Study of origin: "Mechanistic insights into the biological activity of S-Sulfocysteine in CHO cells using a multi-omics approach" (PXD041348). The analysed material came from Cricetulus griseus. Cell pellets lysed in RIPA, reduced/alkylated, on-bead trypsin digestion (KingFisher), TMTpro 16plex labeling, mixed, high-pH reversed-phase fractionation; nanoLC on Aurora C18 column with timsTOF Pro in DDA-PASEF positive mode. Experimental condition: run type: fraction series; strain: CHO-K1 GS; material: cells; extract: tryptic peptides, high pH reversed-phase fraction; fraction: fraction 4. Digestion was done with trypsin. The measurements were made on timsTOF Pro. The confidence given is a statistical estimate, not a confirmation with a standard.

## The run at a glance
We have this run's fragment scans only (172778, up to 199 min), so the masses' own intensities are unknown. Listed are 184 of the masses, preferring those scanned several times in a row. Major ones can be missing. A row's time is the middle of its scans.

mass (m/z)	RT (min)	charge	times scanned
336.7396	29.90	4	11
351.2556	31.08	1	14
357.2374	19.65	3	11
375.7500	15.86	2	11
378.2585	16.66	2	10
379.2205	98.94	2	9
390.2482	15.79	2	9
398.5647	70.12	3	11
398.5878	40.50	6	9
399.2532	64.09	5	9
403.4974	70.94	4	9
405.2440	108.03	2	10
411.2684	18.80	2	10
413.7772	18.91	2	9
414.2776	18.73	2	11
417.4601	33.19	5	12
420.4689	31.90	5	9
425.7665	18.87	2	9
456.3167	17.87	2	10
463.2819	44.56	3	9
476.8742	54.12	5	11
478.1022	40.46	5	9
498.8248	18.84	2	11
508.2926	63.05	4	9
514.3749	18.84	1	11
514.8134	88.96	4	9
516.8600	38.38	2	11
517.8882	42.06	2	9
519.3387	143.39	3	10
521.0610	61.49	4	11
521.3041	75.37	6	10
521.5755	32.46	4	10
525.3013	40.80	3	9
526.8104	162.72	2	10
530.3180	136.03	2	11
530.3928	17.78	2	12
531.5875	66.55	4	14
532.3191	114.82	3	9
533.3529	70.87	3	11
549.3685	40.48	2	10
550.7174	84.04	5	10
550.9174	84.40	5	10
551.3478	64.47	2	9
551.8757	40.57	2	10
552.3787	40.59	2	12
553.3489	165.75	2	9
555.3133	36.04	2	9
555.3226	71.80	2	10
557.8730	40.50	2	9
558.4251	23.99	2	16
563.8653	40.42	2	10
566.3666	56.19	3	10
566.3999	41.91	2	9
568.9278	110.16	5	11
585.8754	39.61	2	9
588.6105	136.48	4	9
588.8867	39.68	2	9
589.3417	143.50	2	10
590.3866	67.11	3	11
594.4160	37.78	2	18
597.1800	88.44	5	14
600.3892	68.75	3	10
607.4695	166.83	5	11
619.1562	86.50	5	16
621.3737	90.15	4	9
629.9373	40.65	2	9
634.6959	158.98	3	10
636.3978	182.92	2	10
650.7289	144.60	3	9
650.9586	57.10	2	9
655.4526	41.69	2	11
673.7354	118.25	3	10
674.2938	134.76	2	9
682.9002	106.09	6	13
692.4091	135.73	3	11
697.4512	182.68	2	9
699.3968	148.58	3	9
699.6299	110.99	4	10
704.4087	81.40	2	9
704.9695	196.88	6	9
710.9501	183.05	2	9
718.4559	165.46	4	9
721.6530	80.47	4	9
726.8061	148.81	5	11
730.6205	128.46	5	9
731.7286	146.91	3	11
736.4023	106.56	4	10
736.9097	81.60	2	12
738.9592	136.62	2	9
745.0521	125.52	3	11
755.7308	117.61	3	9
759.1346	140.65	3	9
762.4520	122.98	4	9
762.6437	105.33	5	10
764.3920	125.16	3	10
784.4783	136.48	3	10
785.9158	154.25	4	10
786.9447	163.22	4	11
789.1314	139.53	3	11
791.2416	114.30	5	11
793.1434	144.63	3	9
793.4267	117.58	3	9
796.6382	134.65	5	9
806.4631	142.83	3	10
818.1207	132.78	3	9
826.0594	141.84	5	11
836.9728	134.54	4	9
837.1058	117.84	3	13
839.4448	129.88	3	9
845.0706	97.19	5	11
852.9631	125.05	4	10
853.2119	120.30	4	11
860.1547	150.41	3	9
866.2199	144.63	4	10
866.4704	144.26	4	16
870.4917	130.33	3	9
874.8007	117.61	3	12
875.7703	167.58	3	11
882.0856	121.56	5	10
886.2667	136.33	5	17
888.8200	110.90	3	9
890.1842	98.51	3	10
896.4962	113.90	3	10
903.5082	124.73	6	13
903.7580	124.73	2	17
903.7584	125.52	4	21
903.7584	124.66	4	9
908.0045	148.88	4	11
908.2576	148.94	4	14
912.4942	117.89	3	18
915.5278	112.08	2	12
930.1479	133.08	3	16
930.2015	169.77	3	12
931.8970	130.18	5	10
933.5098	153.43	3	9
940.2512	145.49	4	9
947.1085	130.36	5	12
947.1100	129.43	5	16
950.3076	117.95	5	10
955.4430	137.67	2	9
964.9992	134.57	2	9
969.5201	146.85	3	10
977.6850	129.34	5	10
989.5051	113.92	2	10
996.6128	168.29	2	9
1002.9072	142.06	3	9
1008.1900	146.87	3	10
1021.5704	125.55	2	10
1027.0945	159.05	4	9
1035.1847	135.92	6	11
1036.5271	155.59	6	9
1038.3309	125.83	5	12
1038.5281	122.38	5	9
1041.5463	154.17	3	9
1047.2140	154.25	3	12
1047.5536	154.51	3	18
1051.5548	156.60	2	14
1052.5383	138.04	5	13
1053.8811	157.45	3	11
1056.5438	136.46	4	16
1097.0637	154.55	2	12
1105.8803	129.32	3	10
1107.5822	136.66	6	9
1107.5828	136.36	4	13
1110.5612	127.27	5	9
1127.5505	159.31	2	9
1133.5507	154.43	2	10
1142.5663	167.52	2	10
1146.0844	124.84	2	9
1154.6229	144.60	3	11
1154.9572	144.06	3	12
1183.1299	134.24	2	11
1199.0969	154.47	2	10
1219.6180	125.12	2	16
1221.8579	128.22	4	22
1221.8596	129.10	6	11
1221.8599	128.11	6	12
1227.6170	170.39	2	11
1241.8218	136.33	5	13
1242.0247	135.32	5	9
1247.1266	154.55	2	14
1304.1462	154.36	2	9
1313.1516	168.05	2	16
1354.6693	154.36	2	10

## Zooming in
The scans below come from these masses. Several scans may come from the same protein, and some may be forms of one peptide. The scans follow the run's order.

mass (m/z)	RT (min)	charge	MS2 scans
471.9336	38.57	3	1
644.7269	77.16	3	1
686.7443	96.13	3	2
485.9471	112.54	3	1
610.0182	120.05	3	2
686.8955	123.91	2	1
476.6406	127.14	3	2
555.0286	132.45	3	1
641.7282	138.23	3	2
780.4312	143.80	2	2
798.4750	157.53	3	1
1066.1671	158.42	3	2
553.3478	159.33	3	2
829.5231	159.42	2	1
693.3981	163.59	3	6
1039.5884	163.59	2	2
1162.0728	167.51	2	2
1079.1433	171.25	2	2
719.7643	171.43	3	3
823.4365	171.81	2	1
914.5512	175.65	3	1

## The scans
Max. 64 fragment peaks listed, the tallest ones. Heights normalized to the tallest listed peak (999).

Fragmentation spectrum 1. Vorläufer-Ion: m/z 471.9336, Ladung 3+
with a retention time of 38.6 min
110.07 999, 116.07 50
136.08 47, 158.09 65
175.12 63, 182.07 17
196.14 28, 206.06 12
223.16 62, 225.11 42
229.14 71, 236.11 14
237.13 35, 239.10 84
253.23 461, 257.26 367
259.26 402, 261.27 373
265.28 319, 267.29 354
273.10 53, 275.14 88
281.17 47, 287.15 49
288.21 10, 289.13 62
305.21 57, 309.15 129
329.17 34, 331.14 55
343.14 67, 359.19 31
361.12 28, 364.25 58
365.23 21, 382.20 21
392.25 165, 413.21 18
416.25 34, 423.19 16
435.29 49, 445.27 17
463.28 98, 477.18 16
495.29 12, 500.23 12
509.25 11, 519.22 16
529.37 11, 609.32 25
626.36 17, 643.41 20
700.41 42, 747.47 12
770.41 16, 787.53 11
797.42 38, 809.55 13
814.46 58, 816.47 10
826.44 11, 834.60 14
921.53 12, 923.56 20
Potential peptides:
* (+304.21)-SAHNGNLQLR [very strong]
From: Lupus La protein homolog (Ssb, G3GU92)
Annotated peaks:
110.07 999 <imm. H>, 116.07 50 <none>
136.08 47 <none>, 158.09 65 <y1-NH3>
175.12 63 <y1>, 182.07 17 <none>
196.14 28 <none>, 206.06 12 <none>
223.16 62 <none>, 225.11 42 <none>
229.14 71 <none>, 236.11 14 <none>
237.13 35 <none>, 239.10 84 <none>
253.23 461 <none>, 257.26 367 <none>
259.26 402 <none>, 261.27 373 <none>
265.28 319 <none>, 267.29 354 <none>
273.10 53 <none>, 275.14 88 <none>
281.17 47 <none>, 287.15 49 <none>
288.21 10 <y2>, 289.13 62 <none>
305.21 57 <none>, 309.15 129 <none>
329.17 34 <none>, 331.14 55 <none>
343.14 67 <none>, 359.19 31 <none>
361.12 28 <none>, 364.25 58 <a1>
365.23 21 <none>, 382.20 21 <none>
392.25 165 <b1>, 413.21 18 <int GNLQ>
416.25 34 <none>, 423.19 16 <none>
435.29 49 <a2>, 445.27 17 <b2-H2O>
463.28 98 <b2>, 477.18 16 <none>
495.29 12 <none>, 500.23 12 <none>
509.25 11 <none>, 519.22 16 <none>
529.37 11 <none>, 609.32 25 <none>
626.36 17 <y5-NH3>, 643.41 20 <none>
700.41 42 <y6>, 747.47 12 <none>
770.41 16 <none>, 787.53 11 <none>
797.42 38 <y7-NH3>, 809.55 13 <none>
814.46 58 <y7>, 816.47 10 <none>
826.44 11 <none>, 834.60 14 <none>
921.53 12 <none>, 923.56 20 <none>

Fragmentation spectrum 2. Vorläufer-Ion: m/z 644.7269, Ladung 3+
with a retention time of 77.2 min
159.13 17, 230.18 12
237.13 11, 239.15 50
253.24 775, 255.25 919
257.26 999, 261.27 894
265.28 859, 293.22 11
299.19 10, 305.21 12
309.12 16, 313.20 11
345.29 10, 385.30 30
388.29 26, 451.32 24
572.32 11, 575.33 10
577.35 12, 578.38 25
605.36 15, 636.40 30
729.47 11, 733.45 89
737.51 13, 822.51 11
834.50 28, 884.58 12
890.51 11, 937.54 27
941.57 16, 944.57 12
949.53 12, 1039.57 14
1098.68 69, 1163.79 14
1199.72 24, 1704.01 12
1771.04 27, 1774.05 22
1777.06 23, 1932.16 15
Potential peptides:
* (+304.21)-K(+304.21)FVDTPGQK(+304.21) [strong]
From: Lupus La protein homolog (Ssb, G3GU92)
Annotated peaks:
159.13 17 <none>, 230.18 12 <none>
237.13 11 <none>, 239.15 50 <none>
253.24 775 <none>, 255.25 919 <none>
257.26 999 <none>, 261.27 894 <none>
265.28 859 <none>, 293.22 11 <none>
299.19 10 <none>, 305.21 12 <whole tag>
309.12 16 <none>, 313.20 11 <none>
345.29 10 <none>, 385.30 30 <none>
388.29 26 <none>, 451.32 24 <y1>
572.32 11 <none>, 575.33 10 <none>
577.35 12 <none>, 578.38 25 <none>
605.36 15 <none>, 636.40 30 <y3>
729.47 11 <none>, 733.45 89 <y4>
737.51 13 <b1>, 822.51 11 <none>
834.50 28 <y5>, 884.58 12 <b2>
890.51 11 <none>, 937.54 27 <none>
941.57 16 <none>, 944.57 12 <none>
949.53 12 <y6>, 1039.57 14 <none>
1098.68 69 <b4>, 1163.79 14 <none>
1199.72 24 <b5>, 1704.01 12 <none>
1771.04 27 <none>, 1774.05 22 <none>
1777.06 23 <none>, 1932.16 15 <parent>

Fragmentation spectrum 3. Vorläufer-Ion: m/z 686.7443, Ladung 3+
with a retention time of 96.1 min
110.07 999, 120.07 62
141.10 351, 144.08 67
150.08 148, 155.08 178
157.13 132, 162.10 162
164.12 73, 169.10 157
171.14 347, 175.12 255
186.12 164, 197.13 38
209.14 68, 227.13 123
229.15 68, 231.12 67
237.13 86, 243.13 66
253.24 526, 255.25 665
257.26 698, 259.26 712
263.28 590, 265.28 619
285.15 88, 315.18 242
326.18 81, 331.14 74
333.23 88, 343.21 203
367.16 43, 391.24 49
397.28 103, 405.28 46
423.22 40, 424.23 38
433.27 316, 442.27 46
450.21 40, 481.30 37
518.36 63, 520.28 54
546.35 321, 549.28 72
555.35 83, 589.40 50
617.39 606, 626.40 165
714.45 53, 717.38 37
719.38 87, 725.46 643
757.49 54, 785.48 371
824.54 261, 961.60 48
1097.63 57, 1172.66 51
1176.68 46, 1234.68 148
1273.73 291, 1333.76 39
Potential peptides:
* (+304.21)-QLAPAPGGTHVVALVPAR [very strong]
From: WD repeat-containing protein 81 (Wdr81, A0A9J7GD94)
Annotated peaks:
110.07 999 <imm. H>, 120.07 62 <none>
141.10 351 <none>, 144.08 67 <none>
150.08 148 <none>, 155.08 178 <none>
157.13 132 <none>, 162.10 162 <none>
164.12 73 <none>, 169.10 157 <none>
171.14 347 <none>, 175.12 255 <y1>
186.12 164 <none>, 197.13 38 <none>
209.14 68 <none>, 227.13 123 <none>
229.15 68 <none>, 231.12 67 <none>
237.13 86 <none>, 243.13 66 <none>
253.24 526 <none>, 255.25 665 <none>
257.26 698 <none>, 259.26 712 <none>
263.28 590 <none>, 265.28 619 <none>
285.15 88 <none>, 315.18 242 <none>
326.18 81 <y3-NH3>, 331.14 74 <none>
333.23 88 <none>, 343.21 203 <y3>
367.16 43 <none>, 391.24 49 <none>
397.28 103 <none>, 405.28 46 <a1>
423.22 40 <none>, 424.23 38 <none>
433.27 316 <b1>, 442.27 46 <y4>
450.21 40 <none>, 481.30 37 <y9 2+>
518.36 63 <a2>, 520.28 54 <none>
546.35 321 <b2>, 549.28 72 <none>
555.35 83 <y5>, 589.40 50 <a3>
617.39 606 <b3>, 626.40 165 <y6>
714.45 53 <b4>, 717.38 37 <none>
719.38 87 <none>, 725.46 643 <y7>
757.49 54 <a5>, 785.48 371 <b5>
824.54 261 <y8>, 961.60 48 <y9>
1097.63 57 <b9>, 1172.66 51 <none>
1176.68 46 <y12>, 1234.68 148 <b10>
1273.73 291 <y13>, 1333.76 39 <b11>

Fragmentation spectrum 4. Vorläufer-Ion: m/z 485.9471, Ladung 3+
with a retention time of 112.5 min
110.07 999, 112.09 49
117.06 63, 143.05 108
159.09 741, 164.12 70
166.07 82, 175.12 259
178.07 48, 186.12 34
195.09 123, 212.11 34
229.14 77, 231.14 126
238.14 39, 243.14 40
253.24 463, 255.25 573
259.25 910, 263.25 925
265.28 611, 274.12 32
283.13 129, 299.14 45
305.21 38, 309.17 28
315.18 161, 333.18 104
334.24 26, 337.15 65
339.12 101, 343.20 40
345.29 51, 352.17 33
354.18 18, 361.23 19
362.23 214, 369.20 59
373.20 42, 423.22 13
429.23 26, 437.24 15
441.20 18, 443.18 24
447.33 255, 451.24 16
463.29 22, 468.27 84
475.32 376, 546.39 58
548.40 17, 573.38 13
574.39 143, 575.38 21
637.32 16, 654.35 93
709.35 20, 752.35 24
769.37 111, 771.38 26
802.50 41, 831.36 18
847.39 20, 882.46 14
Potential peptides:
* (+304.21)-GLVLDWVHGR [strong]
From: WD repeat-containing protein 81 (Wdr81, A0A9J7GD94)
Annotated peaks:
110.07 999 <imm. H>, 112.09 49 <none>
117.06 63 <none>, 143.05 108 <none>
159.09 741 <imm. W>, 164.12 70 <none>
166.07 82 <none>, 175.12 259 <none>
178.07 48 <none>, 186.12 34 <none>
195.09 123 <none>, 212.11 34 <none>
229.14 77 <none>, 231.14 126 <none>
238.14 39 <none>, 243.14 40 <none>
253.24 463 <none>, 255.25 573 <none>
259.25 910 <none>, 263.25 925 <none>
265.28 611 <none>, 274.12 32 <none>
283.13 129 <none>, 299.14 45 <none>
305.21 38 <whole tag>, 309.17 28 <none>
315.18 161 <none>, 333.18 104 <none>
334.24 26 <a1>, 337.15 65 <none>
339.12 101 <none>, 343.20 40 <none>
345.29 51 <none>, 352.17 33 <y3-NH3>
354.18 18 <none>, 361.23 19 <none>
362.23 214 <b1>, 369.20 59 <y3>
373.20 42 <none>, 423.22 13 <int WVH>
429.23 26 <none>, 437.24 15 <none>
441.20 18 <none>, 443.18 24 <none>
447.33 255 <a2>, 451.24 16 <y4-NH3>
463.29 22 <none>, 468.27 84 <y4>
475.32 376 <b2>, 546.39 58 <a3>
548.40 17 <none>, 573.38 13 <none>
574.39 143 <b3>, 575.38 21 <none>
637.32 16 <y5-NH3>, 654.35 93 <y5>
709.35 20 <none>, 752.35 24 <y6-NH3>
769.37 111 <y6>, 771.38 26 <none>
802.50 41 <b5>, 831.36 18 <none>
847.39 20 <none>, 882.46 14 <y7>

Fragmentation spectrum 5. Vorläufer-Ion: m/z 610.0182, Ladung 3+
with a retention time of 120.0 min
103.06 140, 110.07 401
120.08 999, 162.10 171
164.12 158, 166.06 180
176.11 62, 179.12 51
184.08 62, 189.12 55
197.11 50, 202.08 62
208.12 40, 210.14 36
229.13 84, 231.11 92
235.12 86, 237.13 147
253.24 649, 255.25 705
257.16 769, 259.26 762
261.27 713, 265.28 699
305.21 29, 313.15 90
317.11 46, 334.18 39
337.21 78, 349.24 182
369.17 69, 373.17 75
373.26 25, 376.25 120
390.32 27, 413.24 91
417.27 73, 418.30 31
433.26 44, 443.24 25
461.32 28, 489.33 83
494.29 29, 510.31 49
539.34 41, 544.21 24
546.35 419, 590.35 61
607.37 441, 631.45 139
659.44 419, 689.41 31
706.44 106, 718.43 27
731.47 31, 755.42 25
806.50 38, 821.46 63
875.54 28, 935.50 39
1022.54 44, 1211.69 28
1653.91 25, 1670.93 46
Potential peptides:
* (+304.21)-ALGLFSNDVPHVVR [very strong]
From: WD repeat domain 36 (Wdr36, A0A8C2M152)
Annotated peaks:
103.06 140 <none>, 110.07 401 <imm. H>
120.08 999 <imm. F>, 162.10 171 <none>
164.12 158 <none>, 166.06 180 <none>
176.11 62 <none>, 179.12 51 <none>
184.08 62 <none>, 189.12 55 <none>
197.11 50 <none>, 202.08 62 <none>
208.12 40 <none>, 210.14 36 <none>
229.13 84 <none>, 231.11 92 <none>
235.12 86 <none>, 237.13 147 <none>
253.24 649 <none>, 255.25 705 <none>
257.16 769 <y2-NH3>, 259.26 762 <none>
261.27 713 <none>, 265.28 699 <none>
305.21 29 <whole tag>, 313.15 90 <none>
317.11 46 <int SND>, 334.18 39 <int VPH>
337.21 78 <none>, 349.24 182 <none>
369.17 69 <none>, 373.17 75 <none>
373.26 25 <y3>, 376.25 120 <b1>
390.32 27 <none>, 413.24 91 <none>
417.27 73 <none>, 418.30 31 <none>
433.26 44 <int VPHV>, 443.24 25 <none>
461.32 28 <none>, 489.33 83 <b2>
494.29 29 <none>, 510.31 49 <y4>
539.34 41 <none>, 544.21 24 <none>
546.35 419 <b3>, 590.35 61 <y5-NH3>
607.37 441 <y5>, 631.45 139 <a4>
659.44 419 <b4>, 689.41 31 <y6-NH3>
706.44 106 <y6>, 718.43 27 <none>
731.47 31 <none>, 755.42 25 <none>
806.50 38 <b5>, 821.46 63 <y7>
875.54 28 <b6-H2O>, 935.50 39 <y8>
1022.54 44 <y9>, 1211.69 28 <none>
1653.91 25 <b13>, 1670.93 46 <none>

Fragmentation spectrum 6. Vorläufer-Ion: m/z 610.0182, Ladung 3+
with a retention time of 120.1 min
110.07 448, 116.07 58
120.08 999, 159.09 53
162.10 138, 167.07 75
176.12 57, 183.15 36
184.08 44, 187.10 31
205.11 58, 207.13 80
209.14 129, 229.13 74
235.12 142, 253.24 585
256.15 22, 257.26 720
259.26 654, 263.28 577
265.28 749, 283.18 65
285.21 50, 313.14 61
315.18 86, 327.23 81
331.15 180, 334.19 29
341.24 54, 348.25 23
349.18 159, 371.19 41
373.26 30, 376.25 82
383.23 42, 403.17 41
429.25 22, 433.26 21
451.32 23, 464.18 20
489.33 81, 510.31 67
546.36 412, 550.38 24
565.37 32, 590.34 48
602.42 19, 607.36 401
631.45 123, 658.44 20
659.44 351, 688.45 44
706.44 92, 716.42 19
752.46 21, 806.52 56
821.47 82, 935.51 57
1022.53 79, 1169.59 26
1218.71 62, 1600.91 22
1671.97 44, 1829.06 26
The same precursor as scan 5 and at about the same time. Recurring here: scan 5's b5, y3, y4, y5, y6, y7, y8 and y9.
Potential peptides:
* (+304.21)-ALGLFSNDVPHVVR [very strong]
From: WD repeat domain 36 (Wdr36, A0A8C2M152)
Annotated peaks:
110.07 448 <imm. H>, 116.07 58 <none>
120.08 999 <imm. F>, 159.09 53 <none>
162.10 138 <none>, 167.07 75 <none>
176.12 57 <none>, 183.15 36 <none>
184.08 44 <none>, 187.10 31 <none>
205.11 58 <none>, 207.13 80 <none>
209.14 129 <none>, 229.13 74 <none>
235.12 142 <none>, 253.24 585 <none>
256.15 22 <none>, 257.26 720 <none>
259.26 654 <none>, 263.28 577 <none>
265.28 749 <none>, 283.18 65 <none>
285.21 50 <none>, 313.14 61 <none>
315.18 86 <none>, 327.23 81 <none>
331.15 180 <none>, 334.19 29 <int VPH>
341.24 54 <none>, 348.25 23 <a1>
349.18 159 <none>, 371.19 41 <none>
373.26 30 <y3>, 376.25 82 <b1>
383.23 42 <none>, 403.17 41 <none>
429.25 22 <none>, 433.26 21 <none>
451.32 23 <none>, 464.18 20 <int FSND>
489.33 81 <b2>, 510.31 67 <y4>
546.36 412 <b3>, 550.38 24 <none>
565.37 32 <none>, 590.34 48 <y5-NH3>
602.42 19 <none>, 607.36 401 <y5>
631.45 123 <a4>, 658.44 20 <none>
659.44 351 <b4>, 688.45 44 <none>
706.44 92 <y6>, 716.42 19 <none>
752.46 21 <none>, 806.52 56 <b5>
821.47 82 <y7>, 935.51 57 <y8>
1022.53 79 <y9>, 1169.59 26 <y10>
1218.71 62 <none>, 1600.91 22 <none>
1671.97 44 <none>, 1829.06 26 <none>

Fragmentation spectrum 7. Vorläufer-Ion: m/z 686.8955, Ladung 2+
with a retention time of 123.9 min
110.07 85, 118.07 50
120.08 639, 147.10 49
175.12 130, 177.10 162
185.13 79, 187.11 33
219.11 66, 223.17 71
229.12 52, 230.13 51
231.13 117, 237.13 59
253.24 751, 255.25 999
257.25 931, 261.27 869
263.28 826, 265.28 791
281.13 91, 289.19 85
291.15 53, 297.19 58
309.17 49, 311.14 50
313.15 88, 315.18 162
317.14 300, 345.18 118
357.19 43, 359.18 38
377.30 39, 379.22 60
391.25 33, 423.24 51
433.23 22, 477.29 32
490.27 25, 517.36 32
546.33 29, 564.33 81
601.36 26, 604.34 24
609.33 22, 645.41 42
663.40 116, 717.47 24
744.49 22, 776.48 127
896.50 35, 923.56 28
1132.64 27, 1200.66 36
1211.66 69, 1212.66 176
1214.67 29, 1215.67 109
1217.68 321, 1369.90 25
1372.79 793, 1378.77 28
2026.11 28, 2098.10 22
Potential peptides:
* (+304.21)-TASVLFAGFR [strong]
From: WD repeat domain 36 (Wdr36, A0A8C2M152)
Annotated peaks:
110.07 85 <none>, 118.07 50 <none>
120.08 639 <imm. F>, 147.10 49 <none>
175.12 130 <y1>, 177.10 162 <none>
185.13 79 <none>, 187.11 33 <none>
219.11 66 <none>, 223.17 71 <none>
229.12 52 <none>, 230.13 51 <none>
231.13 117 <none>, 237.13 59 <none>
253.24 751 <none>, 255.25 999 <none>
257.25 931 <none>, 261.27 869 <none>
263.28 826 <none>, 265.28 791 <none>
281.13 91 <none>, 289.19 85 <none>
291.15 53 <none>, 297.19 58 <none>
309.17 49 <none>, 311.14 50 <none>
313.15 88 <none>, 315.18 162 <none>
317.14 300 <none>, 345.18 118 <none>
357.19 43 <none>, 359.18 38 <none>
377.30 39 <none>, 379.22 60 <none>
391.25 33 <none>, 423.24 51 <none>
433.23 22 <none>, 477.29 32 <b2>
490.27 25 <none>, 517.36 32 <none>
546.33 29 <none>, 564.33 81 <b3>
601.36 26 <none>, 604.34 24 <none>
609.33 22 <none>, 645.41 42 <none>
663.40 116 <b4>, 717.47 24 <none>
744.49 22 <none>, 776.48 127 <b5>
896.50 35 <y8>, 923.56 28 <b6>
1132.64 27 <none>, 1200.66 36 <none>
1211.66 69 <none>, 1212.66 176 <none>
1214.67 29 <none>, 1215.67 109 <none>
1217.68 321 <none>, 1369.90 25 <none>
1372.79 793 <parent>, 1378.77 28 <none>
2026.11 28 <none>, 2098.10 22 <none>

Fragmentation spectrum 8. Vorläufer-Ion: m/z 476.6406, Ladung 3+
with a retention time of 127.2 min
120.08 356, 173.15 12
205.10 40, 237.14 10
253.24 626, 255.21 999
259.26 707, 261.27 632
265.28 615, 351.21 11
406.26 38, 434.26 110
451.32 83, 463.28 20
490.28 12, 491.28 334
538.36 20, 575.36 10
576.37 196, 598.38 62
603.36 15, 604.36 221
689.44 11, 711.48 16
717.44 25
Potential peptides:
* (+304.21)-EGIILFK(+304.21) [very strong]
From: Lupus La protein homolog (Ssb, G3GU92)
Annotated peaks:
120.08 356 <imm. F>, 173.15 12 <none>
205.10 40 <none>, 237.14 10 <none>
253.24 626 <none>, 255.21 999 <none>
259.26 707 <none>, 261.27 632 <none>
265.28 615 <none>, 351.21 11 <none>
406.26 38 <a1>, 434.26 110 <b1>
451.32 83 <y1>, 463.28 20 <a2>
490.28 12 <none>, 491.28 334 <b2>
538.36 20 <none>, 575.36 10 <none>
576.37 196 <a3>, 598.38 62 <y2>
603.36 15 <none>, 604.36 221 <b3>
689.44 11 <none>, 711.48 16 <y3>
717.44 25 <b4>

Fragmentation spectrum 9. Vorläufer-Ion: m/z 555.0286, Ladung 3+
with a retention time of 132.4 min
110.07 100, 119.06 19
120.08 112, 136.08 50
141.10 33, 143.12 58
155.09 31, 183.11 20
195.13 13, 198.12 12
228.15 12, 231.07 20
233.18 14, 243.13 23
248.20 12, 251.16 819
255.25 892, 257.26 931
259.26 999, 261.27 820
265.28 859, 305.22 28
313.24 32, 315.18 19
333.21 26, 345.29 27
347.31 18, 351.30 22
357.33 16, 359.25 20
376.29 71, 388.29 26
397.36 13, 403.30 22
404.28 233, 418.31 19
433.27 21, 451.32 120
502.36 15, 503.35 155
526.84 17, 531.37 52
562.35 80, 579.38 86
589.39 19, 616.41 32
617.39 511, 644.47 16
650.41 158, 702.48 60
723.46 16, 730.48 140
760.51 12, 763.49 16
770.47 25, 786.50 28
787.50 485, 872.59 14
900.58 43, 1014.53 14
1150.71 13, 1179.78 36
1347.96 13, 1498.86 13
Potential peptides:
* (+304.21)-VVNLGILAQK(+304.21) [very strong]
From: WD repeat domain 36 (Wdr36, A0A8C2M152)
Annotated peaks:
110.07 100 <none>, 119.06 19 <none>
120.08 112 <none>, 136.08 50 <none>
141.10 33 <none>, 143.12 58 <none>
155.09 31 <none>, 183.11 20 <none>
195.13 13 <none>, 198.12 12 <none>
228.15 12 <none>, 231.07 20 <none>
233.18 14 <none>, 243.13 23 <none>
248.20 12 <none>, 251.16 819 <none>
255.25 892 <none>, 257.26 931 <none>
259.26 999 <none>, 261.27 820 <none>
265.28 859 <none>, 305.22 28 <whole tag>
313.24 32 <none>, 315.18 19 <none>
333.21 26 <none>, 345.29 27 <none>
347.31 18 <none>, 351.30 22 <none>
357.33 16 <none>, 359.25 20 <none>
376.29 71 <a1>, 388.29 26 <none>
397.36 13 <none>, 403.30 22 <none>
404.28 233 <b1>, 418.31 19 <none>
433.27 21 <none>, 451.32 120 <y1>
502.36 15 <none>, 503.35 155 <b2>
526.84 17 <none>, 531.37 52 <none>
562.35 80 <y2-NH3>, 579.38 86 <y2>
589.39 19 <a3>, 616.41 32 <none>
617.39 511 <b3>, 644.47 16 <none>
650.41 158 <y3>, 702.48 60 <a4>
723.46 16 <none>, 730.48 140 <b4>
760.51 12 <none>, 763.49 16 <y4>
770.47 25 <b5-NH3>, 786.50 28 <none>
787.50 485 <b5>, 872.59 14 <a6>
900.58 43 <b6>, 1014.53 14 <none>
1150.71 13 <none>, 1179.78 36 <none>
1347.96 13 <none>, 1498.86 13 <none>

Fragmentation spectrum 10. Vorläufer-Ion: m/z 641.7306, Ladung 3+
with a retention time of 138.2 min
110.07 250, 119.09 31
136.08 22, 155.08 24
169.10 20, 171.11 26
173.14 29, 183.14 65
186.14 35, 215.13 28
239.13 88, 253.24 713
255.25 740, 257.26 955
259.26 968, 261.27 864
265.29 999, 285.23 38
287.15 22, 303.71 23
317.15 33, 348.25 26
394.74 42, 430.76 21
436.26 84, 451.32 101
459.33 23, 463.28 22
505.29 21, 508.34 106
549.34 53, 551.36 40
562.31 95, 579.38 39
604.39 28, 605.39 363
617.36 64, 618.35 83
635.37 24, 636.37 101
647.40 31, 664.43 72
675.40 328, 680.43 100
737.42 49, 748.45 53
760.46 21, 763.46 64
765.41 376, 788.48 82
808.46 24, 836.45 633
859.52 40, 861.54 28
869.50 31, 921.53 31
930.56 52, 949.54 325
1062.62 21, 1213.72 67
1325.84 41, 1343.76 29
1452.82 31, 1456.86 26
Potential peptides:
* (+304.21)-EAGLLAAVTLTQK(+304.21) [strong]
From: WD repeat-containing protein 81 (Wdr81, A0A9J7GD94)
Annotated peaks:
110.07 250 <none>, 119.09 31 <none>
136.08 22 <none>, 155.08 24 <none>
169.10 20 <none>, 171.11 26 <none>
173.14 29 <none>, 183.14 65 <none>
186.14 35 <none>, 215.13 28 <none>
239.13 88 <none>, 253.24 713 <none>
255.25 740 <none>, 257.26 955 <none>
259.26 968 <none>, 261.27 864 <none>
265.29 999 <none>, 285.23 38 <none>
287.15 22 <none>, 303.71 23 <none>
317.15 33 <none>, 348.25 26 <none>
394.74 42 <none>, 430.76 21 <none>
436.26 84 <none>, 451.32 101 <y1>
459.33 23 <none>, 463.28 22 <none>
505.29 21 <b2>, 508.34 106 <none>
549.34 53 <none>, 551.36 40 <none>
562.31 95 <b3>, 579.38 39 <y2>
604.39 28 <none>, 605.39 363 <none>
617.36 64 <none>, 618.35 83 <none>
635.37 24 <none>, 636.37 101 <none>
647.40 31 <a4>, 664.43 72 <none>
675.40 328 <b4>, 680.43 100 <y3>
737.42 49 <none>, 748.45 53 <none>
760.46 21 <none>, 763.46 64 <none>
765.41 376 <none>, 788.48 82 <b5>
808.46 24 <none>, 836.45 633 <none>
859.52 40 <b6>, 861.54 28 <none>
869.50 31 <none>, 921.53 31 <none>
930.56 52 <b7>, 949.54 325 <none>
1062.62 21 <none>, 1213.72 67 <none>
1325.84 41 <none>, 1343.76 29 <none>
1452.82 31 <none>, 1456.86 26 <none>

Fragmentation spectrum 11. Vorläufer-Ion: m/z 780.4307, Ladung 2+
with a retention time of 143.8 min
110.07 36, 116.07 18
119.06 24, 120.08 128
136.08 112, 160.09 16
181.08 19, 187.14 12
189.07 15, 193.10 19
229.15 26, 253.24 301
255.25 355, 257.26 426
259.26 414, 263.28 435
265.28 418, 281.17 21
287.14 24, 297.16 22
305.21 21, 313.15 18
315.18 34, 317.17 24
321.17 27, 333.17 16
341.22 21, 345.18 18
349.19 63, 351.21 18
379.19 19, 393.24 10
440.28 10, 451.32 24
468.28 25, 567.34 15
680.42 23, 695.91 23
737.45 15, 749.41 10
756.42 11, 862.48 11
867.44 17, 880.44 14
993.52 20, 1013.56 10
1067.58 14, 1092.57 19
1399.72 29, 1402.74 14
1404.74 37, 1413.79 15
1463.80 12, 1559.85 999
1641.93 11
Potential peptides:
* (+304.21)-YVLGMQELFR [strong]
From: THO complex subunit 3 (H671_3g9181, G3H1A1)
Annotated peaks:
110.07 36 <none>, 116.07 18 <none>
119.06 24 <none>, 120.08 128 <imm. F>
136.08 112 <imm. Y>, 160.09 16 <none>
181.08 19 <none>, 187.14 12 <none>
189.07 15 <none>, 193.10 19 <none>
229.15 26 <none>, 253.24 301 <none>
255.25 355 <none>, 257.26 426 <none>
259.26 414 <none>, 263.28 435 <none>
265.28 418 <none>, 281.17 21 <none>
287.14 24 <none>, 297.16 22 <none>
305.21 21 <whole tag>, 313.15 18 <none>
315.18 34 <none>, 317.17 24 <none>
321.17 27 <none>, 333.17 16 <none>
341.22 21 <none>, 345.18 18 <none>
349.19 63 <none>, 351.21 18 <none>
379.19 19 <none>, 393.24 10 <none>
440.28 10 <a1>, 451.32 24 <none>
468.28 25 <b1>, 567.34 15 <b2>
680.42 23 <b3>, 695.91 23 <none>
737.45 15 <b4>, 749.41 10 <none>
756.42 11 <none>, 862.48 11 <none>
867.44 17 <none>, 880.44 14 <none>
993.52 20 <y8>, 1013.56 10 <none>
1067.58 14 <none>, 1092.57 19 <none>
1399.72 29 <none>, 1402.74 14 <none>
1404.74 37 <none>, 1413.79 15 <none>
1463.80 12 <none>, 1559.85 999 <parent>
1641.93 11 <none>

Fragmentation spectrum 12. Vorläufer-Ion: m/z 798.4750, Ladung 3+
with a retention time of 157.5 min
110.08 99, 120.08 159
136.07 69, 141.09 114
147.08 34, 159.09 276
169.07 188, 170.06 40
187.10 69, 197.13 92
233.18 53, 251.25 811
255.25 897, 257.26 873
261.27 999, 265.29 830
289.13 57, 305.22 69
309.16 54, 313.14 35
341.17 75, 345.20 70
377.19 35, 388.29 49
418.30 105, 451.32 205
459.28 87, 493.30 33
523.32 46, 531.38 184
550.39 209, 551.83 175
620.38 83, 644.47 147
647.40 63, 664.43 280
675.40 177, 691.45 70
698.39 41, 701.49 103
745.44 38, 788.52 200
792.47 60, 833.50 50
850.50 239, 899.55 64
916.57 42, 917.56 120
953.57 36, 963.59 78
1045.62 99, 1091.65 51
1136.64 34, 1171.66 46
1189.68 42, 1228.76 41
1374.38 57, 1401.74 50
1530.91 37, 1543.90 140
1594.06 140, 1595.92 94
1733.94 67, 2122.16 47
Potential peptides:
* (+304.21)-ILLGSEQGSLQLWNVK(+304.21) [very strong]
From: WD repeat domain 36 (Wdr36, A0A8C2M152)
Annotated peaks:
110.08 99 <none>, 120.08 159 <none>
136.07 69 <none>, 141.09 114 <none>
147.08 34 <none>, 159.09 276 <imm. W>
169.07 188 <none>, 170.06 40 <none>
187.10 69 <none>, 197.13 92 <none>
233.18 53 <none>, 251.25 811 <none>
255.25 897 <none>, 257.26 873 <none>
261.27 999 <none>, 265.29 830 <none>
289.13 57 <none>, 305.22 69 <none>
309.16 54 <none>, 313.14 35 <none>
341.17 75 <none>, 345.20 70 <none>
377.19 35 <none>, 388.29 49 <none>
418.30 105 <b1>, 451.32 205 <y1>
459.28 87 <none>, 493.30 33 <none>
523.32 46 <none>, 531.38 184 <b2>
550.39 209 <y2>, 551.83 175 <none>
620.38 83 <none>, 644.47 147 <b3>
647.40 63 <y3-NH3>, 664.43 280 <y3>
675.40 177 <none>, 691.45 70 <none>
698.39 41 <none>, 701.49 103 <b4>
745.44 38 <none>, 788.52 200 <b5>
792.47 60 <parent-H2O 3+>, 833.50 50 <none>
850.50 239 <y4>, 899.55 64 <b6-H2O>
916.57 42 <none>, 917.56 120 <b6>
953.57 36 <none>, 963.59 78 <y5>
1045.62 99 <b7>, 1091.65 51 <y6>
1136.64 34 <none>, 1171.66 46 <b9-H2O>
1189.68 42 <b9>, 1228.76 41 <none>
1374.38 57 <none>, 1401.74 50 <none>
1530.91 37 <none>, 1543.90 140 <b12>
1594.06 140 <none>, 1595.92 94 <none>
1733.94 67 <none>, 2122.16 47 <none>

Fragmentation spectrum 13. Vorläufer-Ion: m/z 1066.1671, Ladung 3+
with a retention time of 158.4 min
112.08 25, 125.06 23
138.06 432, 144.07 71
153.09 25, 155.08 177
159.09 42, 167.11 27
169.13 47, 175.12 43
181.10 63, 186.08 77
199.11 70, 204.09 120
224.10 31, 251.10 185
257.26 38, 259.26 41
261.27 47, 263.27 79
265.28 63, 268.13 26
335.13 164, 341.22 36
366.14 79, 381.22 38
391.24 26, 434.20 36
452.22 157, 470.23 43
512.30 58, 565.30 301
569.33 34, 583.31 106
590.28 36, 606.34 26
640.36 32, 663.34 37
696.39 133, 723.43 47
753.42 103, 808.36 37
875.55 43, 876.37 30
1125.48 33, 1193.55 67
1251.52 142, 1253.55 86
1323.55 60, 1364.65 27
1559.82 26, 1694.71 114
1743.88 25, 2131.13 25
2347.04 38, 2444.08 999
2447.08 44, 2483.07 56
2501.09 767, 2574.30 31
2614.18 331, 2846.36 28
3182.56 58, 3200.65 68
Potential peptides:
* (+42.01)-AAPTSILGPPPVSQSGPGSMAPWC(+57.02)SMSSGPSR [strong]
From: THO complex subunit 3 (H671_3g9181, G3H1A1)
Annotated peaks:
112.08 25 <none>, 125.06 23 <none>
138.06 432 <none>, 144.07 71 <none>
153.09 25 <none>, 155.08 177 <int GP>
159.09 42 <imm. W>, 167.11 27 <none>
169.13 47 <none>, 175.12 43 <y1>
181.10 63 <int PT-H2O>, 186.08 77 <none>
199.11 70 <int PT>, 204.09 120 <none>
224.10 31 <none>, 251.10 185 <none>
257.26 38 <none>, 259.26 41 <none>
261.27 47 <none>, 263.27 79 <none>
265.28 63 <none>, 268.13 26 <none>
335.13 164 <none>, 341.22 36 <none>
366.14 79 <none>, 381.22 38 <int PPVS>
391.24 26 <none>, 434.20 36 <none>
452.22 157 <b5-H2O>, 470.23 43 <b5>
512.30 58 <int PTSIL>, 565.30 301 <b6-H2O>
569.33 34 <int PTSILG>, 583.31 106 <b6>
590.28 36 <y6>, 606.34 26 <none>
640.36 32 <none>, 663.34 37 <none>
696.39 133 <b7>, 723.43 47 <none>
753.42 103 <b8>, 808.36 37 <y8>
875.55 43 <none>, 876.37 30 <y17 2+>
1125.48 33 <y22 2+>, 1193.55 67 <none>
1251.52 142 <y11>, 1253.55 86 <none>
1323.55 60 <none>, 1364.65 27 <none>
1559.82 26 <none>, 1694.71 114 <y16>
1743.88 25 <b19>, 2131.13 25 <none>
2347.04 38 <y23>, 2444.08 999 <y24>
2447.08 44 <none>, 2483.07 56 <y25-H2O>
2501.09 767 <y25>, 2574.30 31 <none>
2614.18 331 <y26>, 2846.36 28 <none>
3182.56 58 <none>, 3200.65 68 <none>

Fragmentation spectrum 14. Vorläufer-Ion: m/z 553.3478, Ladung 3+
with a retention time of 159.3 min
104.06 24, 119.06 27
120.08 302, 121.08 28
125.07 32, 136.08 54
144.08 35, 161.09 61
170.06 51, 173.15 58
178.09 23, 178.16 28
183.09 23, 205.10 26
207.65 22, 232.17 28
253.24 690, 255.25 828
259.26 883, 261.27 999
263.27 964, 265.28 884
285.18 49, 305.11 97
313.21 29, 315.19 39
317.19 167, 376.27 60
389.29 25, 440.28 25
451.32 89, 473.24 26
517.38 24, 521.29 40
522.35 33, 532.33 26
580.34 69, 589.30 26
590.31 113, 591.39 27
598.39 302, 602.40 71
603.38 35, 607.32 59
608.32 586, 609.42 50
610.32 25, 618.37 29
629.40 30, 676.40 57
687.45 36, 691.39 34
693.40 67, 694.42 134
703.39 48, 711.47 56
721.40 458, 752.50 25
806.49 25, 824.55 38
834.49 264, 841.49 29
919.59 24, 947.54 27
Potential peptides:
* (+304.21)-DTSLLILFK(+304.21) [very strong]
From: Lupus La protein homolog (Ssb, G3GU92)
Annotated peaks:
104.06 24 <none>, 119.06 27 <none>
120.08 302 <imm. F>, 121.08 28 <none>
125.07 32 <none>, 136.08 54 <none>
144.08 35 <none>, 161.09 61 <none>
170.06 51 <none>, 173.15 58 <none>
178.09 23 <none>, 178.16 28 <none>
183.09 23 <none>, 205.10 26 <none>
207.65 22 <none>, 232.17 28 <none>
253.24 690 <none>, 255.25 828 <none>
259.26 883 <none>, 261.27 999 <none>
263.27 964 <none>, 265.28 884 <none>
285.18 49 <none>, 305.11 97 <none>
313.21 29 <none>, 315.19 39 <none>
317.19 167 <none>, 376.27 60 <none>
389.29 25 <none>, 440.28 25 <none>
451.32 89 <y1>, 473.24 26 <none>
517.38 24 <none>, 521.29 40 <b2>
522.35 33 <none>, 532.33 26 <none>
580.34 69 <none>, 589.30 26 <none>
590.31 113 <b3-H2O>, 591.39 27 <none>
598.39 302 <y2>, 602.40 71 <none>
603.38 35 <none>, 607.32 59 <none>
608.32 586 <b3>, 609.42 50 <none>
610.32 25 <none>, 618.37 29 <none>
629.40 30 <none>, 676.40 57 <none>
687.45 36 <none>, 691.39 34 <none>
693.40 67 <a4>, 694.42 134 <none>
703.39 48 <b4-H2O>, 711.47 56 <y3>
721.40 458 <b4>, 752.50 25 <none>
806.49 25 <a5>, 824.55 38 <y4>
834.49 264 <b5>, 841.49 29 <none>
919.59 24 <none>, 947.54 27 <none>

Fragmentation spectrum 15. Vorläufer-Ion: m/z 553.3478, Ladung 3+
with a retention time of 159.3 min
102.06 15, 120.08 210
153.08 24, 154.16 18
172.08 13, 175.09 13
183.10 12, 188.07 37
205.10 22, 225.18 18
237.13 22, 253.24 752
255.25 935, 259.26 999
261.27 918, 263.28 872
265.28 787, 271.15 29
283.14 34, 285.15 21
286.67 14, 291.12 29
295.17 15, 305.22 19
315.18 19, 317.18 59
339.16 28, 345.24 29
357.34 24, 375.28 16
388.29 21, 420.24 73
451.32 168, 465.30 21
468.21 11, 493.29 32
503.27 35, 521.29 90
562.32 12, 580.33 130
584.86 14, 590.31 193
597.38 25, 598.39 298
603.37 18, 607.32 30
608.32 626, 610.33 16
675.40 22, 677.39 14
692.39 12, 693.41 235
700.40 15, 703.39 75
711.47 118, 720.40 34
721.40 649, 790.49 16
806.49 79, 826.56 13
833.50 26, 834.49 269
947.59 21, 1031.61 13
The same precursor as scan 14 and at about the same time. The peaks in common include that scan's b2, b3, b4, b5, y1, y2 and y3.
Potential peptides:
* (+304.21)-DTSLLILFK(+304.21) [very strong]
From: Lupus La protein homolog (Ssb, G3GU92)
Annotated peaks:
102.06 15 <none>, 120.08 210 <imm. F>
153.08 24 <none>, 154.16 18 <none>
172.08 13 <none>, 175.09 13 <none>
183.10 12 <none>, 188.07 37 <none>
205.10 22 <none>, 225.18 18 <none>
237.13 22 <none>, 253.24 752 <none>
255.25 935 <none>, 259.26 999 <none>
261.27 918 <none>, 263.28 872 <none>
265.28 787 <none>, 271.15 29 <none>
283.14 34 <none>, 285.15 21 <none>
286.67 14 <none>, 291.12 29 <none>
295.17 15 <none>, 305.22 19 <whole tag>
315.18 19 <none>, 317.18 59 <none>
339.16 28 <none>, 345.24 29 <none>
357.34 24 <none>, 375.28 16 <none>
388.29 21 <none>, 420.24 73 <b1>
451.32 168 <y1>, 465.30 21 <none>
468.21 11 <none>, 493.29 32 <a2>
503.27 35 <b2-H2O>, 521.29 90 <b2>
562.32 12 <none>, 580.33 130 <a3>
584.86 14 <none>, 590.31 193 <b3-H2O>
597.38 25 <none>, 598.39 298 <y2>
603.37 18 <none>, 607.32 30 <none>
608.32 626 <b3>, 610.33 16 <none>
675.40 22 <none>, 677.39 14 <none>
692.39 12 <none>, 693.41 235 <a4>
700.40 15 <none>, 703.39 75 <b4-H2O>
711.47 118 <y3>, 720.40 34 <none>
721.40 649 <b4>, 790.49 16 <none>
806.49 79 <a5>, 826.56 13 <none>
833.50 26 <none>, 834.49 269 <b5>
947.59 21 <b6>, 1031.61 13 <none>

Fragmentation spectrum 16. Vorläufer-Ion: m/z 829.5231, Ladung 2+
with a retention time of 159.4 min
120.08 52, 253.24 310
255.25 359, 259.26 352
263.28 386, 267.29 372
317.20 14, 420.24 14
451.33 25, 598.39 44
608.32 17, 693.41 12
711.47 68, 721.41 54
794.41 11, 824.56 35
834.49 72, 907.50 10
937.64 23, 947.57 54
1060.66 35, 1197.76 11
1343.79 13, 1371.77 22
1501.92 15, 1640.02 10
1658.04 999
The same neutral mass as scan 14, in a different charge state and at about the same time. The peaks in common include scan 14's b3, b4, b5, y2, y3 and y4.
Potential peptides:
* (+304.21)-DTSLLILFK(+304.21) [strong]
From: Lupus La protein homolog (Ssb, G3GU92)
Annotated peaks:
120.08 52 <imm. F>, 253.24 310 <none>
255.25 359 <none>, 259.26 352 <none>
263.28 386 <none>, 267.29 372 <none>
317.20 14 <none>, 420.24 14 <b1>
451.33 25 <none>, 598.39 44 <y2>
608.32 17 <b3>, 693.41 12 <a4>
711.47 68 <y3>, 721.41 54 <b4>
794.41 11 <none>, 824.56 35 <y4>
834.49 72 <b5>, 907.50 10 <none>
937.64 23 <y5>, 947.57 54 <b6>
1060.66 35 <b7>, 1197.76 11 <none>
1343.79 13 <none>, 1371.77 22 <none>
1501.92 15 <none>, 1640.02 10 <none>
1658.04 999 <parent>

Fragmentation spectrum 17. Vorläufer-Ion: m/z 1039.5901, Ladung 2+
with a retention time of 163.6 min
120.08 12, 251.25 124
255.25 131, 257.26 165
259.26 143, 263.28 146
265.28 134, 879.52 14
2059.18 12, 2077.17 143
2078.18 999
Potential peptides:
* (+304.21)-GSIFAVFDSIQSAK(+304.21) [weak]
From: Lupus La protein homolog (Ssb, G3GU92), if the peptide is right
Annotated peaks:
120.08 12 <imm. F>, 251.25 124 <none>
255.25 131 <none>, 257.26 165 <none>
259.26 143 <none>, 263.28 146 <none>
265.28 134 <none>, 879.52 14 <b6>
2059.18 12 <none>, 2077.17 143 <none>
2078.18 999 <parent>

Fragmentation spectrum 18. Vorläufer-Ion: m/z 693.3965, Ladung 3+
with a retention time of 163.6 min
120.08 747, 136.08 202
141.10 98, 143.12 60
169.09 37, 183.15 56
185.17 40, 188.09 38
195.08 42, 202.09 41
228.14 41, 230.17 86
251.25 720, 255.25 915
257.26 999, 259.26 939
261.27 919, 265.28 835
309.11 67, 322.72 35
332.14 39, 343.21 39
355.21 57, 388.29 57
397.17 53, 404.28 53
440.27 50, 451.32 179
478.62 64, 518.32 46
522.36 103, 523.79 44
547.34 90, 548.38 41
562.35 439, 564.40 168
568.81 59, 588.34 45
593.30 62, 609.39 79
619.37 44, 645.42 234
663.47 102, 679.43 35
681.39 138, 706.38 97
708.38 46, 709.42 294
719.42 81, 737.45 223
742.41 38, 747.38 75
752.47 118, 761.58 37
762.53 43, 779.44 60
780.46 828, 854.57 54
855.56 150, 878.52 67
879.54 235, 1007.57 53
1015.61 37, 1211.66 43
Potential peptides:
* (+304.21)-GSIFAVFDSIQSAK(+304.21) [very strong]
From: Lupus La protein homolog (Ssb, G3GU92)
Annotated peaks:
120.08 747 <imm. F>, 136.08 202 <none>
141.10 98 <none>, 143.12 60 <none>
169.09 37 <none>, 183.15 56 <none>
185.17 40 <none>, 188.09 38 <none>
195.08 42 <none>, 202.09 41 <none>
228.14 41 <none>, 230.17 86 <none>
251.25 720 <none>, 255.25 915 <none>
257.26 999 <none>, 259.26 939 <none>
261.27 919 <none>, 265.28 835 <none>
309.11 67 <none>, 322.72 35 <none>
332.14 39 <none>, 343.21 39 <none>
355.21 57 <none>, 388.29 57 <none>
397.17 53 <none>, 404.28 53 <none>
440.27 50 <none>, 451.32 179 <y1>
478.62 64 <none>, 518.32 46 <none>
522.36 103 <y2>, 523.79 44 <none>
547.34 90 <none>, 548.38 41 <none>
562.35 439 <b3>, 564.40 168 <none>
568.81 59 <none>, 588.34 45 <none>
593.30 62 <none>, 609.39 79 <y3>
619.37 44 <none>, 645.42 234 <none>
663.47 102 <none>, 679.43 35 <none>
681.39 138 <none>, 706.38 97 <none>
708.38 46 <none>, 709.42 294 <b4>
719.42 81 <none>, 737.45 223 <y4>
742.41 38 <none>, 747.38 75 <none>
752.47 118 <a5>, 761.58 37 <none>
762.53 43 <none>, 779.44 60 <none>
780.46 828 <b5>, 854.57 54 <none>
855.56 150 <none>, 878.52 67 <none>
879.54 235 <b6>, 1007.57 53 <none>
1015.61 37 <none>, 1211.66 43 <none>

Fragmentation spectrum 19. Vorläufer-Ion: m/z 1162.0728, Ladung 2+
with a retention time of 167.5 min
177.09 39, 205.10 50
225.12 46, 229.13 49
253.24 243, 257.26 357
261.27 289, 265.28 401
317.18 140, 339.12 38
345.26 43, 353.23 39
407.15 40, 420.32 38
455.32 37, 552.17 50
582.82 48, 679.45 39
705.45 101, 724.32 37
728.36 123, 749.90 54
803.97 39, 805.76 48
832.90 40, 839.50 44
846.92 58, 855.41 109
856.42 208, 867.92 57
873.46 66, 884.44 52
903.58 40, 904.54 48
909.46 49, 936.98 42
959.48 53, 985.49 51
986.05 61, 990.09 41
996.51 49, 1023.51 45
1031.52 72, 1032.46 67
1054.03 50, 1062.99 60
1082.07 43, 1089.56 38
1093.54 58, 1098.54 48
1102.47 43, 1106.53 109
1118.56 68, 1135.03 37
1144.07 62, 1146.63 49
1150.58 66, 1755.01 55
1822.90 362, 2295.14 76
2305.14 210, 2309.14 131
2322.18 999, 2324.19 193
Potential peptides: none found

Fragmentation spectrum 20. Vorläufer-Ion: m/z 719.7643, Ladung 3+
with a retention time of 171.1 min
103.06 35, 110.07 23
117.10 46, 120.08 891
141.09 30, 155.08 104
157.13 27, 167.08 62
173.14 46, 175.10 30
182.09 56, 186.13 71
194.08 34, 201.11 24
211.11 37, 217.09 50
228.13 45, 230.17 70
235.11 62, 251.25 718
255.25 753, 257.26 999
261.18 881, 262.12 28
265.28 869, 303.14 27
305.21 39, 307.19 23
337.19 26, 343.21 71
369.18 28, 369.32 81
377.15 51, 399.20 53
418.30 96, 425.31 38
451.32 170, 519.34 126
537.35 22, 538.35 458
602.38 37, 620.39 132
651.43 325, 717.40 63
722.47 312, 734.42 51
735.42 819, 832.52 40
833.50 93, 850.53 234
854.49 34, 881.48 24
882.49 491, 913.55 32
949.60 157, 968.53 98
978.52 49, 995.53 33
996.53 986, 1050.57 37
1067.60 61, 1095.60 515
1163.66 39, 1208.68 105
Potential peptides:
* (+304.21)-LTTDFNVIVQALSK(+304.21) [very strong]
From: Lupus La protein homolog (Ssb, G3GU92)
Annotated peaks:
103.06 35 <none>, 110.07 23 <none>
117.10 46 <none>, 120.08 891 <imm. F>
141.09 30 <none>, 155.08 104 <none>
157.13 27 <none>, 167.08 62 <none>
173.14 46 <none>, 175.10 30 <none>
182.09 56 <none>, 186.13 71 <none>
194.08 34 <none>, 201.11 24 <none>
211.11 37 <none>, 217.09 50 <none>
228.13 45 <int VQ>, 230.17 70 <none>
235.11 62 <none>, 251.25 718 <none>
255.25 753 <none>, 257.26 999 <none>
261.18 881 <none>, 262.12 28 <int FN>
265.28 869 <none>, 303.14 27 <none>
305.21 39 <whole tag>, 307.19 23 <none>
337.19 26 <none>, 343.21 71 <none>
369.18 28 <none>, 369.32 81 <none>
377.15 51 <none>, 399.20 53 <none>
418.30 96 <b1>, 425.31 38 <none>
451.32 170 <y1>, 519.34 126 <b2>
537.35 22 <none>, 538.35 458 <y2>
602.38 37 <b3-H2O>, 620.39 132 <b3>
651.43 325 <y3>, 717.40 63 <b4-H2O>
722.47 312 <y4>, 734.42 51 <none>
735.42 819 <b4>, 832.52 40 <y5-H2O>
833.50 93 <y5-NH3>, 850.53 234 <y5>
854.49 34 <a5>, 881.48 24 <none>
882.49 491 <b5>, 913.55 32 <none>
949.60 157 <y6>, 968.53 98 <a6>
978.52 49 <b6-H2O>, 995.53 33 <none>
996.53 986 <b6>, 1050.57 37 <none>
1067.60 61 <a7>, 1095.60 515 <b7>
1163.66 39 <none>, 1208.68 105 <b8>

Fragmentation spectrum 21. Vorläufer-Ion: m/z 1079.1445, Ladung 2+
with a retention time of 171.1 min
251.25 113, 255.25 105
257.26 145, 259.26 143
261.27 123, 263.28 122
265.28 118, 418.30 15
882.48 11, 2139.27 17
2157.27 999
Potential peptides:
* (+304.21)-LTTDFNVIVQALSK(+304.21) [weak]
From: Lupus La protein homolog (Ssb, G3GU92), if the peptide is right
Annotated peaks:
251.25 113 <none>, 255.25 105 <none>
257.26 145 <none>, 259.26 143 <none>
261.27 123 <none>, 263.28 122 <none>
265.28 118 <none>, 418.30 15 <b1>
882.48 11 <b5>, 2139.27 17 <none>
2157.27 999 <parent>

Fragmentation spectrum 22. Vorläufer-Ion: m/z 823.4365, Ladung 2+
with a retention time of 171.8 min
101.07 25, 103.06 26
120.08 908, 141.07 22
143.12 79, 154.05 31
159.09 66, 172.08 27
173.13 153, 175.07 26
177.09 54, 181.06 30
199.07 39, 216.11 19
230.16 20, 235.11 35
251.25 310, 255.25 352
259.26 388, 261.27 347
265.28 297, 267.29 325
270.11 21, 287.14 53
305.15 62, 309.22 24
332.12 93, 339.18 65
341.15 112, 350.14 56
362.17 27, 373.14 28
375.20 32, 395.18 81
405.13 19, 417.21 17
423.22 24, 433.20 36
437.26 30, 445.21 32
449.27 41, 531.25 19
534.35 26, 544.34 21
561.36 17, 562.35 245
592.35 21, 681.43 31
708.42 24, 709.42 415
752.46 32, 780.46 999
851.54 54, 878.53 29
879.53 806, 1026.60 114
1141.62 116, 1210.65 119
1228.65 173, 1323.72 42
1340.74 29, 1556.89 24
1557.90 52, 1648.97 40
Relative to scan 18, this peptide measures about 432.31 Da lighter. Shared peaks include scan 18's b3, b4, b5 and b6.
Potential peptides:
* (+304.21)-GSIFAVFDSIQSA [very strong]
From: Lupus La protein homolog (Ssb, G3GU92)
Annotated peaks:
101.07 25 <imm. Q>, 103.06 26 <none>
120.08 908 <imm. F>, 141.07 22 <none>
143.12 79 <none>, 154.05 31 <none>
159.09 66 <none>, 172.08 27 <none>
173.13 153 <none>, 175.07 26 <none>
177.09 54 <y2>, 181.06 30 <none>
199.07 39 <none>, 216.11 19 <none>
230.16 20 <none>, 235.11 35 <none>
251.25 310 <none>, 255.25 352 <none>
259.26 388 <none>, 261.27 347 <none>
265.28 297 <none>, 267.29 325 <none>
270.11 21 <none>, 287.14 53 <y3-H2O>
305.15 62 <y3>, 309.22 24 <none>
332.12 93 <int FDS-H2O>, 339.18 65 <none>
341.15 112 <none>, 350.14 56 <int FDS>
362.17 27 <int VFD>, 373.14 28 <none>
375.20 32 <none>, 395.18 81 <none>
405.13 19 <none>, 417.21 17 <none>
423.22 24 <none>, 433.20 36 <none>
437.26 30 <none>, 445.21 32 <none>
449.27 41 <b2>, 531.25 19 <none>
534.35 26 <a3>, 544.34 21 <b3-H2O>
561.36 17 <none>, 562.35 245 <b3>
592.35 21 <none>, 681.43 31 <a4>
708.42 24 <none>, 709.42 415 <b4>
752.46 32 <a5>, 780.46 999 <b5>
851.54 54 <a6>, 878.53 29 <none>
879.53 806 <b6>, 1026.60 114 <b7>
1141.62 116 <b8>, 1210.65 119 <b9-H2O>
1228.65 173 <b9>, 1323.72 42 <b10-H2O>
1340.74 29 <none>, 1556.89 24 <none>
1557.90 52 <none>, 1648.97 40 <none>

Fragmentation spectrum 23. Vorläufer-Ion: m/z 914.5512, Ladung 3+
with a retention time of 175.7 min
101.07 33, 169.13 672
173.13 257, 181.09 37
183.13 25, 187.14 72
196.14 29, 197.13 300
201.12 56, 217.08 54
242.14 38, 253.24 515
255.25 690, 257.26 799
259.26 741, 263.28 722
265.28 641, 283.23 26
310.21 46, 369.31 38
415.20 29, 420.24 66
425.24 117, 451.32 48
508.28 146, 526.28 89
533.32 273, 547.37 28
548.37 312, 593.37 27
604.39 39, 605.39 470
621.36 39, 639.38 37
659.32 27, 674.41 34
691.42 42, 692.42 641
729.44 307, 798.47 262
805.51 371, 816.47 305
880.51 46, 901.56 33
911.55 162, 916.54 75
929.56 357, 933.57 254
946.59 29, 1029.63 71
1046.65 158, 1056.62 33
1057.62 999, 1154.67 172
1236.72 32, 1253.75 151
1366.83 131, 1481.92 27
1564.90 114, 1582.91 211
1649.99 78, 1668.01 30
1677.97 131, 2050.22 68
Potential peptides:
* (+304.21)-DIPVSLQPVLDTLLQLSGPK(+304.21) [very strong]
From: WD repeat-containing protein 81 (Wdr81, A0A9J7GD94)
Annotated peaks:
101.07 33 <imm. Q>, 169.13 672 <int PV-CO>
173.13 257 <int SL-CO>, 181.09 37 <none>
183.13 25 <none>, 187.14 72 <none>
196.14 29 <none>, 197.13 300 <int PV>
201.12 56 <int SL>, 217.08 54 <int DT>
242.14 38 <none>, 253.24 515 <none>
255.25 690 <none>, 257.26 799 <none>
259.26 741 <none>, 263.28 722 <none>
265.28 641 <none>, 283.23 26 <none>
310.21 46 <int IPV>, 369.31 38 <none>
415.20 29 <none>, 420.24 66 <b1>
425.24 117 <int PVLD>, 451.32 48 <y1>
508.28 146 <none>, 526.28 89 <int PVLDT>
533.32 273 <b2>, 547.37 28 <none>
548.37 312 <y2>, 593.37 27 <none>
604.39 39 <none>, 605.39 470 <y3>
621.36 39 <none>, 639.38 37 <none>
659.32 27 <none>, 674.41 34 <y4-H2O>
691.42 42 <none>, 692.42 641 <y4>
729.44 307 <b4>, 798.47 262 <b5-H2O>
805.51 371 <y5>, 816.47 305 <b5>
880.51 46 <none>, 901.56 33 <none>
911.55 162 <b6-H2O>, 916.54 75 <y6-NH3>
929.56 357 <b6>, 933.57 254 <y6>
946.59 29 <none>, 1029.63 71 <y7-NH3>
1046.65 158 <y7>, 1056.62 33 <y17 2+>
1057.62 999 <b7>, 1154.67 172 <b8>
1236.72 32 <b9-NH3>, 1253.75 151 <b9>
1366.83 131 <b10>, 1481.92 27 <none>
1564.90 114 <b12-H2O>, 1582.91 211 <b12>
1649.99 78 <none>, 1668.01 30 <none>
1677.97 131 <b13-H2O>, 2050.22 68 <b16>

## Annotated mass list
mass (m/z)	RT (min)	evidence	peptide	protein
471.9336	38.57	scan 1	(+304.21)-SAHNGNLQLR	Ssb
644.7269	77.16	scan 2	(+304.21)-K(+304.21)FVDTPGQK(+304.21)	Ssb
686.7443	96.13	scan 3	(+304.21)-QLAPAPGGTHVVALVPAR	Wdr81
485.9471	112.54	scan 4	(+304.21)-GLVLDWVHGR	Wdr81
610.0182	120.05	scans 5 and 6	(+304.21)-ALGLFSNDVPHVVR	Wdr36
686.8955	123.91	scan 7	(+304.21)-TASVLFAGFR	Wdr36
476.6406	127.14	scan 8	(+304.21)-EGIILFK(+304.21)	Ssb
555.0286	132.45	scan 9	(+304.21)-VVNLGILAQK(+304.21)	Wdr36
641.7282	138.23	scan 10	(+304.21)-EAGLLAAVTLTQK(+304.21)	Wdr81
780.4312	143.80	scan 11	(+304.21)-YVLGMQELFR	THO complex subunit 3 (G3H1A1)
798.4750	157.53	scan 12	(+304.21)-ILLGSEQGSLQLWNVK(+304.21)	Wdr36
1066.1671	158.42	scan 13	(+42.01)-AAPTSILGPPPVSQSGPGSMAPWC(+57.02)SMSSGPSR	THO complex subunit 3 (G3H1A1)
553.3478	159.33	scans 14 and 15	(+304.21)-DTSLLILFK(+304.21)	Ssb
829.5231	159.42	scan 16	(+304.21)-DTSLLILFK(+304.21)	Ssb
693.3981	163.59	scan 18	(+304.21)-GSIFAVFDSIQSAK(+304.21)	Ssb
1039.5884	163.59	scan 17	(+304.21)-GSIFAVFDSIQSAK(+304.21) (uncertain)	Ssb, if the peptide is right
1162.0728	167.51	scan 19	no label	-
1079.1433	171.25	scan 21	(+304.21)-LTTDFNVIVQALSK(+304.21) (uncertain)	Ssb, if the peptide is right
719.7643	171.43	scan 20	(+304.21)-LTTDFNVIVQALSK(+304.21)	Ssb
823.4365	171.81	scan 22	(+304.21)-GSIFAVFDSIQSA	Ssb
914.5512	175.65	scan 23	(+304.21)-DIPVSLQPVLDTLLQLSGPK(+304.21)	Wdr81

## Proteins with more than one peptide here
- Scans 1, 2, 8, 14, 15, 16, 18, 20 and 22: 7 peptides of Lupus La protein homolog (Ssb, G3GU92). These scans cover residues 61-74, 152-174, 177-185, 269-275 and 287-296 of its 407 residues. Scans 17 and 21 may belong here too.
- Scans 3, 4, 10 and 23: 4 peptides of WD repeat-containing protein 81 (Wdr81, A0A9J7GD94). These scans cover residues 44-61, 345-354, 809-828 and 1333-1345 of its 1945 residues.
- Scans 5, 6, 7, 9 and 12: 4 peptides of WD repeat domain 36 (Wdr36, A0A8C2M152). These scans cover residues 34-57, 189-204 and 784-793 of its 920 residues.
- Scans 11 and 13: 2 peptides of THO complex subunit 3 (H671_3g9181, G3H1A1). These scans cover residues 32-73 of its 381 residues.